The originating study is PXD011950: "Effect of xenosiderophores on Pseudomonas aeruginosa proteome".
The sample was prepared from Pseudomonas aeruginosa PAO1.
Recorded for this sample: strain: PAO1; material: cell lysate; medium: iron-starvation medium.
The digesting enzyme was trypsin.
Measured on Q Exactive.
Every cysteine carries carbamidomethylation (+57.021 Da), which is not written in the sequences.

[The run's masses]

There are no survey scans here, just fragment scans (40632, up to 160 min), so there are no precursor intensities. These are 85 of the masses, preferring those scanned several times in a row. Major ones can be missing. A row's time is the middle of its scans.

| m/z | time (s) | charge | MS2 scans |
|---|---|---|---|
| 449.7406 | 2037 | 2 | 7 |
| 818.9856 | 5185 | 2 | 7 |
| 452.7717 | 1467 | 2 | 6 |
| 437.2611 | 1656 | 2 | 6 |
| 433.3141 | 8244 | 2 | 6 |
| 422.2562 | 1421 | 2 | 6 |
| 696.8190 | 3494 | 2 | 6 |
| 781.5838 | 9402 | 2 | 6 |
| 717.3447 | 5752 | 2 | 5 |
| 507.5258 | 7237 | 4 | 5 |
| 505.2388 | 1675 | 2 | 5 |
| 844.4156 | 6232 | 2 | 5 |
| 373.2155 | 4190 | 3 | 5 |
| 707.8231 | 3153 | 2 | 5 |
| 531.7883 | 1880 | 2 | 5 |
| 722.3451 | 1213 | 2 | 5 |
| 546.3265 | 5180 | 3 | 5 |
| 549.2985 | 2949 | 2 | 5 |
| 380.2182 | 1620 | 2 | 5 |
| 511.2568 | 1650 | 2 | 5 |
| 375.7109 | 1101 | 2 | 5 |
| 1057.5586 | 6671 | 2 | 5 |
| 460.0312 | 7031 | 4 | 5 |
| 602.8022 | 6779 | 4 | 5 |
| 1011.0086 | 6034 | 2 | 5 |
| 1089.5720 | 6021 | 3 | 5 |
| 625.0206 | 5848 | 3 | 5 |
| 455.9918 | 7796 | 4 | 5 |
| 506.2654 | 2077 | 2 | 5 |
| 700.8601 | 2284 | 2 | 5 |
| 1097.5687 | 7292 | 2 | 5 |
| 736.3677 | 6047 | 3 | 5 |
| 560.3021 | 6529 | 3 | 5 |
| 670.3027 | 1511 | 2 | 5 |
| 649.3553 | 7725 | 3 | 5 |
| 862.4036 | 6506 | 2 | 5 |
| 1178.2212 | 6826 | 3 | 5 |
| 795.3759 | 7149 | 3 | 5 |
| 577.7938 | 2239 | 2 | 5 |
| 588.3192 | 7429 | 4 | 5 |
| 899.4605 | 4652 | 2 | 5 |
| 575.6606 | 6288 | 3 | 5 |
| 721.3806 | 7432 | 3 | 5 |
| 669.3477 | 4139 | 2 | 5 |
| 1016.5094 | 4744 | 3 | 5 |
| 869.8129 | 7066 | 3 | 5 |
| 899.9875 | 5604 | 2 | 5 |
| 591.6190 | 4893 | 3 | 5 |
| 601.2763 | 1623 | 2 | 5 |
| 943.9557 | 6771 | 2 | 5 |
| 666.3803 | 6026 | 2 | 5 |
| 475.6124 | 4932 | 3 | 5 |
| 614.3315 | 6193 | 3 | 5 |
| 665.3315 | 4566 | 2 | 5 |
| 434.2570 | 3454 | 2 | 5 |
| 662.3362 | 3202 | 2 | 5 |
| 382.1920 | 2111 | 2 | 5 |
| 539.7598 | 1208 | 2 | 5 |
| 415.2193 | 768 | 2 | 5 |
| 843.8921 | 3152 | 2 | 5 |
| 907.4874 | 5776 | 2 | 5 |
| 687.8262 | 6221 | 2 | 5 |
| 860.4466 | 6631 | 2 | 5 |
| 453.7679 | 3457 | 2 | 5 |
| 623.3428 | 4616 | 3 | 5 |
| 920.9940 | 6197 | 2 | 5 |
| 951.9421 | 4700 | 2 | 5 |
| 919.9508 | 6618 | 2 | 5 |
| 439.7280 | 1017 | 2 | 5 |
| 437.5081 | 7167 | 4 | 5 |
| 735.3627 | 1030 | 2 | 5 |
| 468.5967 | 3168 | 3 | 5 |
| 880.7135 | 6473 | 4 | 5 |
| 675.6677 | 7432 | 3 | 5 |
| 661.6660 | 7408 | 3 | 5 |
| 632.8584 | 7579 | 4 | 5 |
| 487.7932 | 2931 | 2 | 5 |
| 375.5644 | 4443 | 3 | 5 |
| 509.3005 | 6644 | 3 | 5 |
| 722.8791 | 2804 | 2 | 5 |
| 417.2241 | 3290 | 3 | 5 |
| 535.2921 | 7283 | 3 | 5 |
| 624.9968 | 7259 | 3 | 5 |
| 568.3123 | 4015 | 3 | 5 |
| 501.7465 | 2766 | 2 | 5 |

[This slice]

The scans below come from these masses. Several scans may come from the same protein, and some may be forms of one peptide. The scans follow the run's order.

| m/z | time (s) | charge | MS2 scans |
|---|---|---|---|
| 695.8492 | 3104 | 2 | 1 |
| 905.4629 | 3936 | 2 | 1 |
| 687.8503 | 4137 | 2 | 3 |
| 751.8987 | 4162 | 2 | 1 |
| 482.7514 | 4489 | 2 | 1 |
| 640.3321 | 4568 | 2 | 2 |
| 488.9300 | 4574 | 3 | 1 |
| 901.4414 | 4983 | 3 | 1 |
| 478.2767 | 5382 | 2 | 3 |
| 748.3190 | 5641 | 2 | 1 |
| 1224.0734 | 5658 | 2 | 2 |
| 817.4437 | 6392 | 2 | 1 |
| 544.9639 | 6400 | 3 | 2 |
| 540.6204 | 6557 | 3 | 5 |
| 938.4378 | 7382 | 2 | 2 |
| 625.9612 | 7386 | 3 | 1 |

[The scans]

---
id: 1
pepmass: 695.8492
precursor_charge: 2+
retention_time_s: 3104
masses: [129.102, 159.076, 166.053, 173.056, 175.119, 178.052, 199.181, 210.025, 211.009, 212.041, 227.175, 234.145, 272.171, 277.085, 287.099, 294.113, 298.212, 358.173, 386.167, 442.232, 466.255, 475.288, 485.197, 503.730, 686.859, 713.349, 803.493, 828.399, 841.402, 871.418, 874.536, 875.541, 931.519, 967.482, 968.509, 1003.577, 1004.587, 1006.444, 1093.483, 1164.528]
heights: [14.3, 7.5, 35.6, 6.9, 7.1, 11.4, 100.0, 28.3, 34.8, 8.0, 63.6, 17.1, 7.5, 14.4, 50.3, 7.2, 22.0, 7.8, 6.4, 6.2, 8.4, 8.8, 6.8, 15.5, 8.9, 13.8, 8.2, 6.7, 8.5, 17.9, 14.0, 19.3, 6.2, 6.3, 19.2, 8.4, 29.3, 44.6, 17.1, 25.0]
Identified fragments: 166.05 (y1), 294.11 (y2), 1006.44 (y9), 503.73 (y9++), 1093.48 (y10), 1164.53 (y11), 227.18 (b2), 298.21 (b3), 277.09 (y2-NH3), 199.18 (a2), 159.08 (int. AS), 442.23 (int. PTDK)
Top candidate: LIASPTDKAAEQM(ox) (90%)
Looks chimeric with: DGNVEATKVGALSK (2+, m/z 694.87): 173.06 (b2), 234.15 (y2), 287.10 (b3), 386.17 (b4), 475.29 (y5), 874.54 (y9), 1003.58 (y10)

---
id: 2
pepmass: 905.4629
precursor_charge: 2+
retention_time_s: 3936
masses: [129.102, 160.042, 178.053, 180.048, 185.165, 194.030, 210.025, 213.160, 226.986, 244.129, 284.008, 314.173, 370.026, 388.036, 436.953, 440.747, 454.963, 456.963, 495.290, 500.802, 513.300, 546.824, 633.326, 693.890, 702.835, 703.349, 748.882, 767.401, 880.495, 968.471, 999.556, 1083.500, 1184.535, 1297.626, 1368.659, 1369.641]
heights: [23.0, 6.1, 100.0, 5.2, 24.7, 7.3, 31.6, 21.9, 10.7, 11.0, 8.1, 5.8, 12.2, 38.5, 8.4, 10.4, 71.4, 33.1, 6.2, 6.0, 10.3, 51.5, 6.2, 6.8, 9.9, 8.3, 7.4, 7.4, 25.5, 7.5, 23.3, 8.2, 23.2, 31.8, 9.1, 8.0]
Identified fragments: 633.33 (y6), 968.47 (y9), 1083.50 (y10), 1184.54 (y11), 1297.63 (y12), 1368.66 (y13), 748.88 (y14++), 314.17 (b3), 513.30 (b5), 129.10 (y1-H2O), 244.13 (y2-NH3), 495.29 (b5-H2O)
Top candidate: VVDKAITDTYASGEVNK (90%)

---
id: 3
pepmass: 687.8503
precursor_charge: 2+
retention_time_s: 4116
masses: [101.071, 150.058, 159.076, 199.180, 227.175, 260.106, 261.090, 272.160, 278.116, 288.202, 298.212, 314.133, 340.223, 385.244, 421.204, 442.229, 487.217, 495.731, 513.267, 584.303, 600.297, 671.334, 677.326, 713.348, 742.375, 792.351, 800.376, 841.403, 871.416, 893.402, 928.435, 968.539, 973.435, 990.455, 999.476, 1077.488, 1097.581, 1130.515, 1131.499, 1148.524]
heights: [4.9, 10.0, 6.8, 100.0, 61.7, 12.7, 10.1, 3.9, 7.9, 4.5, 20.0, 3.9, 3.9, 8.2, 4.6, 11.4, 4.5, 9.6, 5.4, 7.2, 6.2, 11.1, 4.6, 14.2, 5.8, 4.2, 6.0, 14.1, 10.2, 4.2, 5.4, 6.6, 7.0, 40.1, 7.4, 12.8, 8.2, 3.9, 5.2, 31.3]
Compared with scan 1, this peptide measures about 16.00 Da lighter. The peaks in common include that scan's b2 and b3. Moved by the same mass, divided by the ion's charge: that scan's y1 to 150.06, y2 to 278.12, y9 to 990.46, y9++ to 495.73, y10 to 1077.49.
Identified fragments: 150.06 (y1), 278.12 (y2), 677.33 (y6), 792.35 (y7), 893.40 (y8), 990.46 (y9), 495.73 (y9++), 1077.49 (y10), 1148.52 (y11), 227.18 (b2), 298.21 (b3), 385.24 (b4), 968.54 (b10), 1097.58 (b11), 260.11 (y2-H2O), 261.09 (y2-NH3), 973.44 (y9-NH3), 487.22 (y9-NH3++), 1130.52 (y11-H2O), 1131.50 (y11-NH3), 199.18 (a2), 159.08 (int. AS), 272.16 (int. IAS), 314.13 (int. PTD), 442.23 (int. PTDK), 513.27 (int. PTDKA), 584.30 (int. PTDKAA), 101.07 (Imm-Q)
Top candidate: LIASPTDKAAEQM (99%)

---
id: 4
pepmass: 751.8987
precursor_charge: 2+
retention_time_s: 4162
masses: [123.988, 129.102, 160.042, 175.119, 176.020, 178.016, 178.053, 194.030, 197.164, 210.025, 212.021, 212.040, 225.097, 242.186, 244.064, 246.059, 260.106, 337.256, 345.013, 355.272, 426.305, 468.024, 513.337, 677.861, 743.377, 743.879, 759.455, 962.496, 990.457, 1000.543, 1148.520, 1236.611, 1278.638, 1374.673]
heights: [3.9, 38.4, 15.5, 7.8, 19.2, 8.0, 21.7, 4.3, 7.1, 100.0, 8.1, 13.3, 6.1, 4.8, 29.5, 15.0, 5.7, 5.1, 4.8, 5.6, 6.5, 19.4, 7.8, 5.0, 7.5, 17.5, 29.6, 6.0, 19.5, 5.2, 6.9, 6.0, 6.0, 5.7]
Against scan 3, the neutral mass is about 128.10 Da heavier. Recurring here: that scan's y9 and y11. Moved by the same mass: scan 3's b2 to 355.27 (b3 here), b3 to 426.31 (b4 here), b4 to 513.34 (b5 here).
Identified fragments: 990.46 (y9), 1148.52 (y11), 1374.67 (y13), 242.19 (b2), 355.27 (b3), 426.31 (b4), 513.34 (b5), 260.11 (y2-H2O), 337.26 (b3-H2O), 743.38 (p-NH3++)
Top candidate: KLIASPTDKAAEQM (90%)

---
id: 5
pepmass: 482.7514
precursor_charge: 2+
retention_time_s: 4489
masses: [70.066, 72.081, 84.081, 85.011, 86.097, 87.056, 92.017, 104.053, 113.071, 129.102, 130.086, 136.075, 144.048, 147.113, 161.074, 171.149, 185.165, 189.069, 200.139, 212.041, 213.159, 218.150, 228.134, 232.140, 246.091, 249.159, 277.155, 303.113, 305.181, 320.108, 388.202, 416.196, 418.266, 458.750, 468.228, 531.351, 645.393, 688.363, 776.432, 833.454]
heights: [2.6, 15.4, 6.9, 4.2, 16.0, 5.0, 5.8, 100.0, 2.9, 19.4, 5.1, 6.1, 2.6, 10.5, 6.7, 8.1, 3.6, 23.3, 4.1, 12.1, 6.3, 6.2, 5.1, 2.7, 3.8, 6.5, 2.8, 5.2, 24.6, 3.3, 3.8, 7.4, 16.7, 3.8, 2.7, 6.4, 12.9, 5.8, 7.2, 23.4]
Identified fragments: 147.11 (y1), 218.15 (y2), 305.18 (y3), 418.27 (y4), 531.35 (y5), 645.39 (y6), 776.43 (y7), 833.45 (y8), 189.07 (b2), 320.11 (b3), 129.10 (y1-H2O), 130.09 (y1-NH3), 200.14 (y2-H2O), 161.07 (a2), 228.13 (int. NI), 246.09 (int. MN), 303.11 (int. GMN), 416.20 (int. GMNI), 84.08 (Imm-K-NH3), 86.10 (Imm-L/I), 87.06 (Imm-N), 104.05 (Imm-M)
Top candidate: MGMNIISAK (99%)

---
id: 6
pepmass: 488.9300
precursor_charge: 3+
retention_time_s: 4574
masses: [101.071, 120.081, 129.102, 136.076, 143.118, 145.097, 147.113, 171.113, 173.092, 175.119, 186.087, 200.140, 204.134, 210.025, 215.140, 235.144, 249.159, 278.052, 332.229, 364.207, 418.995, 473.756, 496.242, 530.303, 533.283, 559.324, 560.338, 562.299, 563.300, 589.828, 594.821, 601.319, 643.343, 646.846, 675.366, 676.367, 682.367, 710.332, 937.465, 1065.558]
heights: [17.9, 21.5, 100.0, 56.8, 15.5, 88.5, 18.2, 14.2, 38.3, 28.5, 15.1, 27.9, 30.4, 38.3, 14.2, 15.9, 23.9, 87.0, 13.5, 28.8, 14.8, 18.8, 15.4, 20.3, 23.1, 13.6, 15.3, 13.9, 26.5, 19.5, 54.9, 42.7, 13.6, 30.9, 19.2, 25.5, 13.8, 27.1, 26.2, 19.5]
Identified fragments: 147.11 (y1), 204.13 (y2), 332.23 (y3), 560.34 (y5), 675.37 (y6), 937.47 (y8), 1065.56 (y9), 533.28 (y9++), 589.83 (y10++), 646.85 (y11++), 682.37 (y12++), 173.09 (b2), 643.34 (b6), 129.10 (y1-H2O), 145.10 (a2), 120.08 (Imm-F)
Top candidate: TANIKDFDDLKGK (99%)

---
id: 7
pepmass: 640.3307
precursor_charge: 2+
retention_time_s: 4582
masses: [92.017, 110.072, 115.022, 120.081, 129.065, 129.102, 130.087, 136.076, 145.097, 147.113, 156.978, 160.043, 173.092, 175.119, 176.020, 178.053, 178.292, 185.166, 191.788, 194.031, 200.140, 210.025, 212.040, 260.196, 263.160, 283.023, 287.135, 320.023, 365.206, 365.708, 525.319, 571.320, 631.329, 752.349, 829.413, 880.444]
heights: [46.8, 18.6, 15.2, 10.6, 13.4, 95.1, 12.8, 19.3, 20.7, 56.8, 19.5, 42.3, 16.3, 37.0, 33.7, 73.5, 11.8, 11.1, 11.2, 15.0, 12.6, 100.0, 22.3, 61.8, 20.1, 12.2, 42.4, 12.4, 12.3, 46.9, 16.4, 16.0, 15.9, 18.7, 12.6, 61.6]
Relative to scan 6, the neutral mass is about 185.12 Da lighter. Recurring here: scan 6's b2 and y1. Moved by the same mass: scan 6's y8 to 752.35 (y6 here), y9 to 880.44 (y7 here).
Identified fragments: 147.11 (y1), 260.20 (y2), 752.35 (y6), 880.44 (y7), 173.09 (b2), 287.14 (b3), 129.10 (y1-H2O), 130.09 (y1-NH3), 145.10 (a2), 631.33 (p-H2O++), 120.08 (Imm-F)
Top candidate: TANIKDFDDLK (99%)

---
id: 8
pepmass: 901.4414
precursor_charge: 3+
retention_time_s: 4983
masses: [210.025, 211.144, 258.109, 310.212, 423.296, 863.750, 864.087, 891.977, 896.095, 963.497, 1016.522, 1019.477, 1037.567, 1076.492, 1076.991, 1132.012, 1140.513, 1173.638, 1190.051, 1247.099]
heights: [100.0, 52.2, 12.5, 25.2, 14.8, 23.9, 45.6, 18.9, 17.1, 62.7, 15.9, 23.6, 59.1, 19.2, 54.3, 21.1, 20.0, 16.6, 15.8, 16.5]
Identified fragments: 1019.48 (y18++), 1076.49 (y19++), 1140.51 (y20++), 1190.05 (y21++), 863.75 (y23+++), 211.14 (b2), 423.30 (b4), 1037.57 (b10), 1132.01 (y20-NH3++), 310.21 (int. PLV), 864.09 (y23+++ 13C)
Top candidate: IPLVQNGTVDIECGSTTNNEERQK (90%)

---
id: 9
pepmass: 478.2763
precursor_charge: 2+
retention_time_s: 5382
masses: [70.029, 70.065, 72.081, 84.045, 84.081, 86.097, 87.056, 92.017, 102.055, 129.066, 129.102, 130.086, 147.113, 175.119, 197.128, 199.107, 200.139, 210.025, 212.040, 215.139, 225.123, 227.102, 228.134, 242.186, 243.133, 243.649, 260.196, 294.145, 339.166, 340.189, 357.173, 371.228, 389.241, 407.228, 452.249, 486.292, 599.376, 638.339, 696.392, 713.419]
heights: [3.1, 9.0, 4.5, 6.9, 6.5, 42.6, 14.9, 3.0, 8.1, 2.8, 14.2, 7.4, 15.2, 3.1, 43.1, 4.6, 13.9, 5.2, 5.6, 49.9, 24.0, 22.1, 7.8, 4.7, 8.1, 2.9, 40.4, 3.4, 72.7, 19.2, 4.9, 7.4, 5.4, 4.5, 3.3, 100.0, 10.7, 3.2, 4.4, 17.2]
Identified fragments: 147.11 (y1), 260.20 (y2), 389.24 (y3), 486.29 (y4), 243.65 (y4++), 599.38 (y5), 713.42 (y6), 243.13 (b2), 357.17 (b3), 129.10 (y1-H2O), 130.09 (y1-NH3), 242.19 (y2-H2O), 371.23 (y3-H2O), 696.39 (y6-NH3), 225.12 (b2-H2O), 339.17 (b3-H2O), 452.25 (b4-H2O), 102.06 (a1), 215.14 (a2), 199.11 (int. PE-CO), 200.14 (int. LN-CO), 227.10 (int. PE), 228.13 (int. LN), 340.19 (int. LPE), 70.07 (Imm-P), 84.05 (Imm-E-H2O), 84.08 (Imm-K-NH3), 86.10 (Imm-L/I), 87.06 (Imm-N)
Top candidate: ELNLPELK (99%)

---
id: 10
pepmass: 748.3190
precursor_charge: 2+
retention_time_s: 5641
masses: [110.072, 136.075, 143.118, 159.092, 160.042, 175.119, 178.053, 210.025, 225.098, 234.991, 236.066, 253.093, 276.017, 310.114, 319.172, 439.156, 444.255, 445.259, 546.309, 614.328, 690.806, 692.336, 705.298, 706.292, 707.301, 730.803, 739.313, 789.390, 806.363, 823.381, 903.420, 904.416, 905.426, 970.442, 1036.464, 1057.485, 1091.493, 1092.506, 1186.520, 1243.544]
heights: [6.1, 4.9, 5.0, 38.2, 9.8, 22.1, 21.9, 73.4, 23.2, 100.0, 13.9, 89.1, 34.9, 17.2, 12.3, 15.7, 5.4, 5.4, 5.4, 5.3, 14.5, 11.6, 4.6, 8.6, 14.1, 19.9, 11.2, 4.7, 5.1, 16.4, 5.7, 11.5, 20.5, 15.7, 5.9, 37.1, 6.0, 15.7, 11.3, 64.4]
Identified fragments: 175.12 (y1), 319.17 (y3), 692.34 (y6), 823.38 (y7), 970.44 (y8), 1057.49 (y9), 1186.52 (y10), 1243.54 (y11), 690.81 (y12++), 253.09 (b2), 310.11 (b3), 439.16 (b4), 225.10 (a2), 739.31 (p-H2O++), 110.07 (Imm-H)
Top candidate: DHGESFMMLESGR (99%)

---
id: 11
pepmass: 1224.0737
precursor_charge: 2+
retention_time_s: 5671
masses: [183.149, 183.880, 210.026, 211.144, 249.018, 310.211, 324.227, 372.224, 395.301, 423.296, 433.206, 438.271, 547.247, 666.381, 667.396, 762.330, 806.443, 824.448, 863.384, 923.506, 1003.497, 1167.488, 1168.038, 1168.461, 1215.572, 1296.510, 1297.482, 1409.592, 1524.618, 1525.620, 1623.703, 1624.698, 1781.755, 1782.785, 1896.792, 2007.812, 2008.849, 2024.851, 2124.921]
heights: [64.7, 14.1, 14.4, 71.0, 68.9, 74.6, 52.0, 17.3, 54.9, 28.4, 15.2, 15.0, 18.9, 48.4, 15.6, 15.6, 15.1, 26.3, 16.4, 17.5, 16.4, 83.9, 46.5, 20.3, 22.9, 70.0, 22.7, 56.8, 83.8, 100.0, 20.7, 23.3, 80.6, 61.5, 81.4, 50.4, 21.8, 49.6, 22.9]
Identified fragments: 433.21 (y3), 547.25 (y4), 762.33 (y6), 863.38 (y7), 1296.51 (y11), 1409.59 (y12), 1524.62 (y13), 1623.70 (y14), 1781.76 (y16), 1896.79 (y17), 2024.85 (y18), 211.14 (b2), 324.23 (b3), 423.30 (b4), 666.38 (b6), 824.45 (b8), 2007.81 (y18-NH3), 806.44 (b8-H2O), 183.15 (a2), 395.30 (a4), 310.21 (int. PLV), 438.27 (int. PLVQ), 1525.62 (y13 13C), 1624.70 (y14 13C)
Top candidate: IPLVQN(deam)GTVDIECGSTTNNEER (99%)

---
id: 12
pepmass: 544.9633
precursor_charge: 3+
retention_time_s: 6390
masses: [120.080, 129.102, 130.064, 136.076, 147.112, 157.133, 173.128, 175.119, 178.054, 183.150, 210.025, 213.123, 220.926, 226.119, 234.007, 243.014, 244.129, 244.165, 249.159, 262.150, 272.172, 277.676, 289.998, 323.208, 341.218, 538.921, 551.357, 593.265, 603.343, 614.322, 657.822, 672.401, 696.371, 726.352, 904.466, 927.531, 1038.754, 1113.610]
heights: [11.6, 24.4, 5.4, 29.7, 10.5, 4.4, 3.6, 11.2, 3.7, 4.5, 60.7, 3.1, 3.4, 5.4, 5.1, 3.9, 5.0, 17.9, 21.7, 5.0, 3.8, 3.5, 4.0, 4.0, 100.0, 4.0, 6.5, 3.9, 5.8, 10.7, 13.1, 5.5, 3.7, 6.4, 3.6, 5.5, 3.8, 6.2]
Identified fragments: 147.11 (y1), 244.17 (y2), 341.22 (y3), 551.36 (y5), 927.53 (y8), 1113.61 (y9), 129.10 (y1-H2O), 323.21 (y3-H2O), 249.16 (a2), 226.12 (int. QP), 244.13 (int. DK), 120.08 (Imm-F), 136.08 (Imm-Y)
Top candidate: IYDKWFTQPIPPK (99%)

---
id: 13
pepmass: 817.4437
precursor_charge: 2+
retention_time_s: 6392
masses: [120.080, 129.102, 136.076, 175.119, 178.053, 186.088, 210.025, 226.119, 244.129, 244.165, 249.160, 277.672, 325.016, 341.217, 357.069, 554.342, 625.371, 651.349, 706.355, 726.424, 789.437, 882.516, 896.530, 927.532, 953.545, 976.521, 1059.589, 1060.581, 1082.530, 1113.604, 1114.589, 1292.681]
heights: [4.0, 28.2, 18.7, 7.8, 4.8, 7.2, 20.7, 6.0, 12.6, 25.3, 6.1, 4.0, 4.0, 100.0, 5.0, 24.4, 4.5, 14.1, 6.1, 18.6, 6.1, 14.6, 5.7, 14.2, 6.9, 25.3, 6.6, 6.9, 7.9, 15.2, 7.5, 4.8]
Identified fragments: 244.17 (y2), 341.22 (y3), 927.53 (y8), 1113.60 (y9), 706.36 (b5), 1082.53 (b8), 1292.68 (b10), 129.10 (y1-H2O), 249.16 (a2), 226.12 (int. QP), 244.13 (int. DK), 120.08 (Imm-F), 136.08 (Imm-Y)
Top candidate: IYDKWFTQPIPPK selected as M+1 (90%)

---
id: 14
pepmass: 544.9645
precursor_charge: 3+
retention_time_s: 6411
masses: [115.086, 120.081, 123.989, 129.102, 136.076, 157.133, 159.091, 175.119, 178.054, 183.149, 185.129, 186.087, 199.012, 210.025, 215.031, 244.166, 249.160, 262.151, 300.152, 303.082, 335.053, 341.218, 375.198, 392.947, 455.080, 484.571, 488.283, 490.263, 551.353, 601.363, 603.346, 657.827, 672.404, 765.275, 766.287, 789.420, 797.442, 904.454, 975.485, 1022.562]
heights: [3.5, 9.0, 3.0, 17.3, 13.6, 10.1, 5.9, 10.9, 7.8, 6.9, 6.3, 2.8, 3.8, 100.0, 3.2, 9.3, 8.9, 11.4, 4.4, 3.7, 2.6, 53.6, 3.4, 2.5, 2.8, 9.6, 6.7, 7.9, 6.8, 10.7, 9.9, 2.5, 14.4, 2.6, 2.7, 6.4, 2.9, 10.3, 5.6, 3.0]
Same precursor as scan 12 and at about the same time. The peaks in common include that scan's y2, y3 and y5.
Identified fragments: 244.17 (y2), 341.22 (y3), 551.35 (y5), 129.10 (y1-H2O), 249.16 (a2), 120.08 (Imm-F), 136.08 (Imm-Y), 159.09 (Imm-W)
Top candidate: IYDKWFTQPIPPK (90%)

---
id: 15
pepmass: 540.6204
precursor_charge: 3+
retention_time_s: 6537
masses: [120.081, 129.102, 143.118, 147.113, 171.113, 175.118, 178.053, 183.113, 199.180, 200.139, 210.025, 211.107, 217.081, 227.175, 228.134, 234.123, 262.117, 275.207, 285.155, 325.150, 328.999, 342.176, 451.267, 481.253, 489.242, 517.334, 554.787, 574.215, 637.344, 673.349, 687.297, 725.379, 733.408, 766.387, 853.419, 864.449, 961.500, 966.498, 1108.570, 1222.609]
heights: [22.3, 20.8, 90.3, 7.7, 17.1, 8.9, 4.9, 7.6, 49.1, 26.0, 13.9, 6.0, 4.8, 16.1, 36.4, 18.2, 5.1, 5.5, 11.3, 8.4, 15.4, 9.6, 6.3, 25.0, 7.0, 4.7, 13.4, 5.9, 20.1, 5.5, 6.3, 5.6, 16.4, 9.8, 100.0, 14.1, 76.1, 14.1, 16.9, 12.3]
Identified fragments: 147.11 (y1), 275.21 (y2), 517.33 (y4), 733.41 (y6), 864.45 (y7), 961.50 (y8), 481.25 (y8++), 1108.57 (y9), 554.79 (y9++), 1222.61 (y10), 725.38 (y12++), 171.11 (b2), 285.16 (b3), 129.10 (y1-H2O), 143.12 (a2), 200.14 (int. LN-CO), 217.08 (int. SE), 228.13 (int. LN), 234.12 (int. NF-CO), 262.12 (int. NF), 342.18 (int. NLN), 489.24 (int. NLNF), 574.22 (int. PMSEE), 687.30 (int. PMSEEL), 120.08 (Imm-F)
Top candidate: GLNLNFPMSEELKK (99%)

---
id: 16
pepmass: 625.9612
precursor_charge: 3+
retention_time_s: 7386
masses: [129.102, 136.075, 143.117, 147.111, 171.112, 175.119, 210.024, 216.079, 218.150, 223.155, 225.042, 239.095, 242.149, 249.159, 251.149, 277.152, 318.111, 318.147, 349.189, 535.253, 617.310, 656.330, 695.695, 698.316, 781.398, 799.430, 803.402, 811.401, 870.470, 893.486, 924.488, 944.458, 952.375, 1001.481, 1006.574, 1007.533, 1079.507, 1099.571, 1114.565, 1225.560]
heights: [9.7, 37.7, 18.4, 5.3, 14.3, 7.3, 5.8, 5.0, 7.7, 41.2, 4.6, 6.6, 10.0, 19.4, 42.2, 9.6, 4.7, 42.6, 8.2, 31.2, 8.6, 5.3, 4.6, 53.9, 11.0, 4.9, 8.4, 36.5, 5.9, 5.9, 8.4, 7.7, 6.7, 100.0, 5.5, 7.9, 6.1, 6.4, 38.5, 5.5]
Identified fragments: 147.11 (y1), 218.15 (y2), 349.19 (y3), 535.25 (y5), 698.32 (y6), 811.40 (y7), 924.49 (y8), 171.11 (b2), 242.15 (b3), 129.10 (y1-H2O), 143.12 (a2), 318.11 (int. GEM), 136.08 (Imm-Y)
Top candidate: AVAFMMDDALLYGEMAK (99%)

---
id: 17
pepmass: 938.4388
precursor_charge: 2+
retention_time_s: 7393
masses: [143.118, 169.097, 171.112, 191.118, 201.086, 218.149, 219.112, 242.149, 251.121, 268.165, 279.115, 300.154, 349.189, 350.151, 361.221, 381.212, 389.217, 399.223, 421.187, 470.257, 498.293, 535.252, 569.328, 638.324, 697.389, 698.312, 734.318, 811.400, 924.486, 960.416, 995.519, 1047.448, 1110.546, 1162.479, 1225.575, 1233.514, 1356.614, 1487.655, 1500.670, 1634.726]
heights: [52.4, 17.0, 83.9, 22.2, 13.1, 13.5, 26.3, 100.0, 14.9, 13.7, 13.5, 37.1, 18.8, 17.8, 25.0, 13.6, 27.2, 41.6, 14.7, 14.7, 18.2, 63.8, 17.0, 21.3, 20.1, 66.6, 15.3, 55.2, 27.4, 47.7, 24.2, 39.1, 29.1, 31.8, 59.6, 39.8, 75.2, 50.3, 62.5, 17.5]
The same neutral mass as scan 16, at another charge and at about the same time. Shared peaks include that scan's b2, b3, y2, y3, y5, y6, y7 and y8.
Identified fragments: 218.15 (y2), 349.19 (y3), 535.25 (y5), 698.31 (y6), 811.40 (y7), 924.49 (y8), 995.52 (y9), 1110.55 (y10), 1225.58 (y11), 1356.61 (y12), 1487.66 (y13), 1634.73 (y14), 171.11 (b2), 242.15 (b3), 389.22 (b4), 143.12 (a2), 361.22 (a4), 191.12 (int. AF-CO), 219.11 (int. AF), 251.12 (int. FM-CO), 279.12 (int. FM), 300.15 (int. DAL), 350.15 (int. AFM)
Top candidate: AVAFMMDDALLYGEMAK (99%)

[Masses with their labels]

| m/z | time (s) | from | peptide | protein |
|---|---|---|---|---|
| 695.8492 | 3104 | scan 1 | LIASPTDKAAEQM(ox) | PA1342 |
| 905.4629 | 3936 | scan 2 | VVDKAITDTYASGEVNK | PA1342 |
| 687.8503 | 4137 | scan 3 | LIASPTDKAAEQM | PA1342 |
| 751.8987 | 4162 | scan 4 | KLIASPTDKAAEQM | PA1342 |
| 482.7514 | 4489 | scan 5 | MGMNIISAK | PA1342 |
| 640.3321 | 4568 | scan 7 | TANIKDFDDLK | PA1342 |
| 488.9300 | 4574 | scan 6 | TANIKDFDDLKGK | PA1342 |
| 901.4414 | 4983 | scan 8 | IPLVQNGTVDIECGSTTNNEERQK | PA1342 |
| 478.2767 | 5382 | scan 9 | ELNLPELK | PA1342 |
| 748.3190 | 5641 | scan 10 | DHGESFMMLESGR | PA1342 |
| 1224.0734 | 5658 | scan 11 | IPLVQN(deam)GTVDIECGSTTNNEER | PA1342 |
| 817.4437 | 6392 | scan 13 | IYDKWFTQPIPPK selected as M+1 | PA1342 |
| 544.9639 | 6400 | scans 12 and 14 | IYDKWFTQPIPPK | PA1342 |
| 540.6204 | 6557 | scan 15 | GLNLNFPMSEELKK | PA1342 |
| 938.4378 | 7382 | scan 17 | AVAFMMDDALLYGEMAK | PA1342 |
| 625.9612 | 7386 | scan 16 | AVAFMMDDALLYGEMAK | PA1342 |

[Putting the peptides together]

- Scans 1, 2, 3, 4, 5, 6, 7, 8, 9, 10, 11, 12, 13, 14, 15, 16 and 17: 13 peptides of L-glutamate/L-aspartate-binding protein (PA1342, Q9I402). These scans cover residues 78-85, 97-120, 140-152, 175-213 and 246-302 of its 302 residues.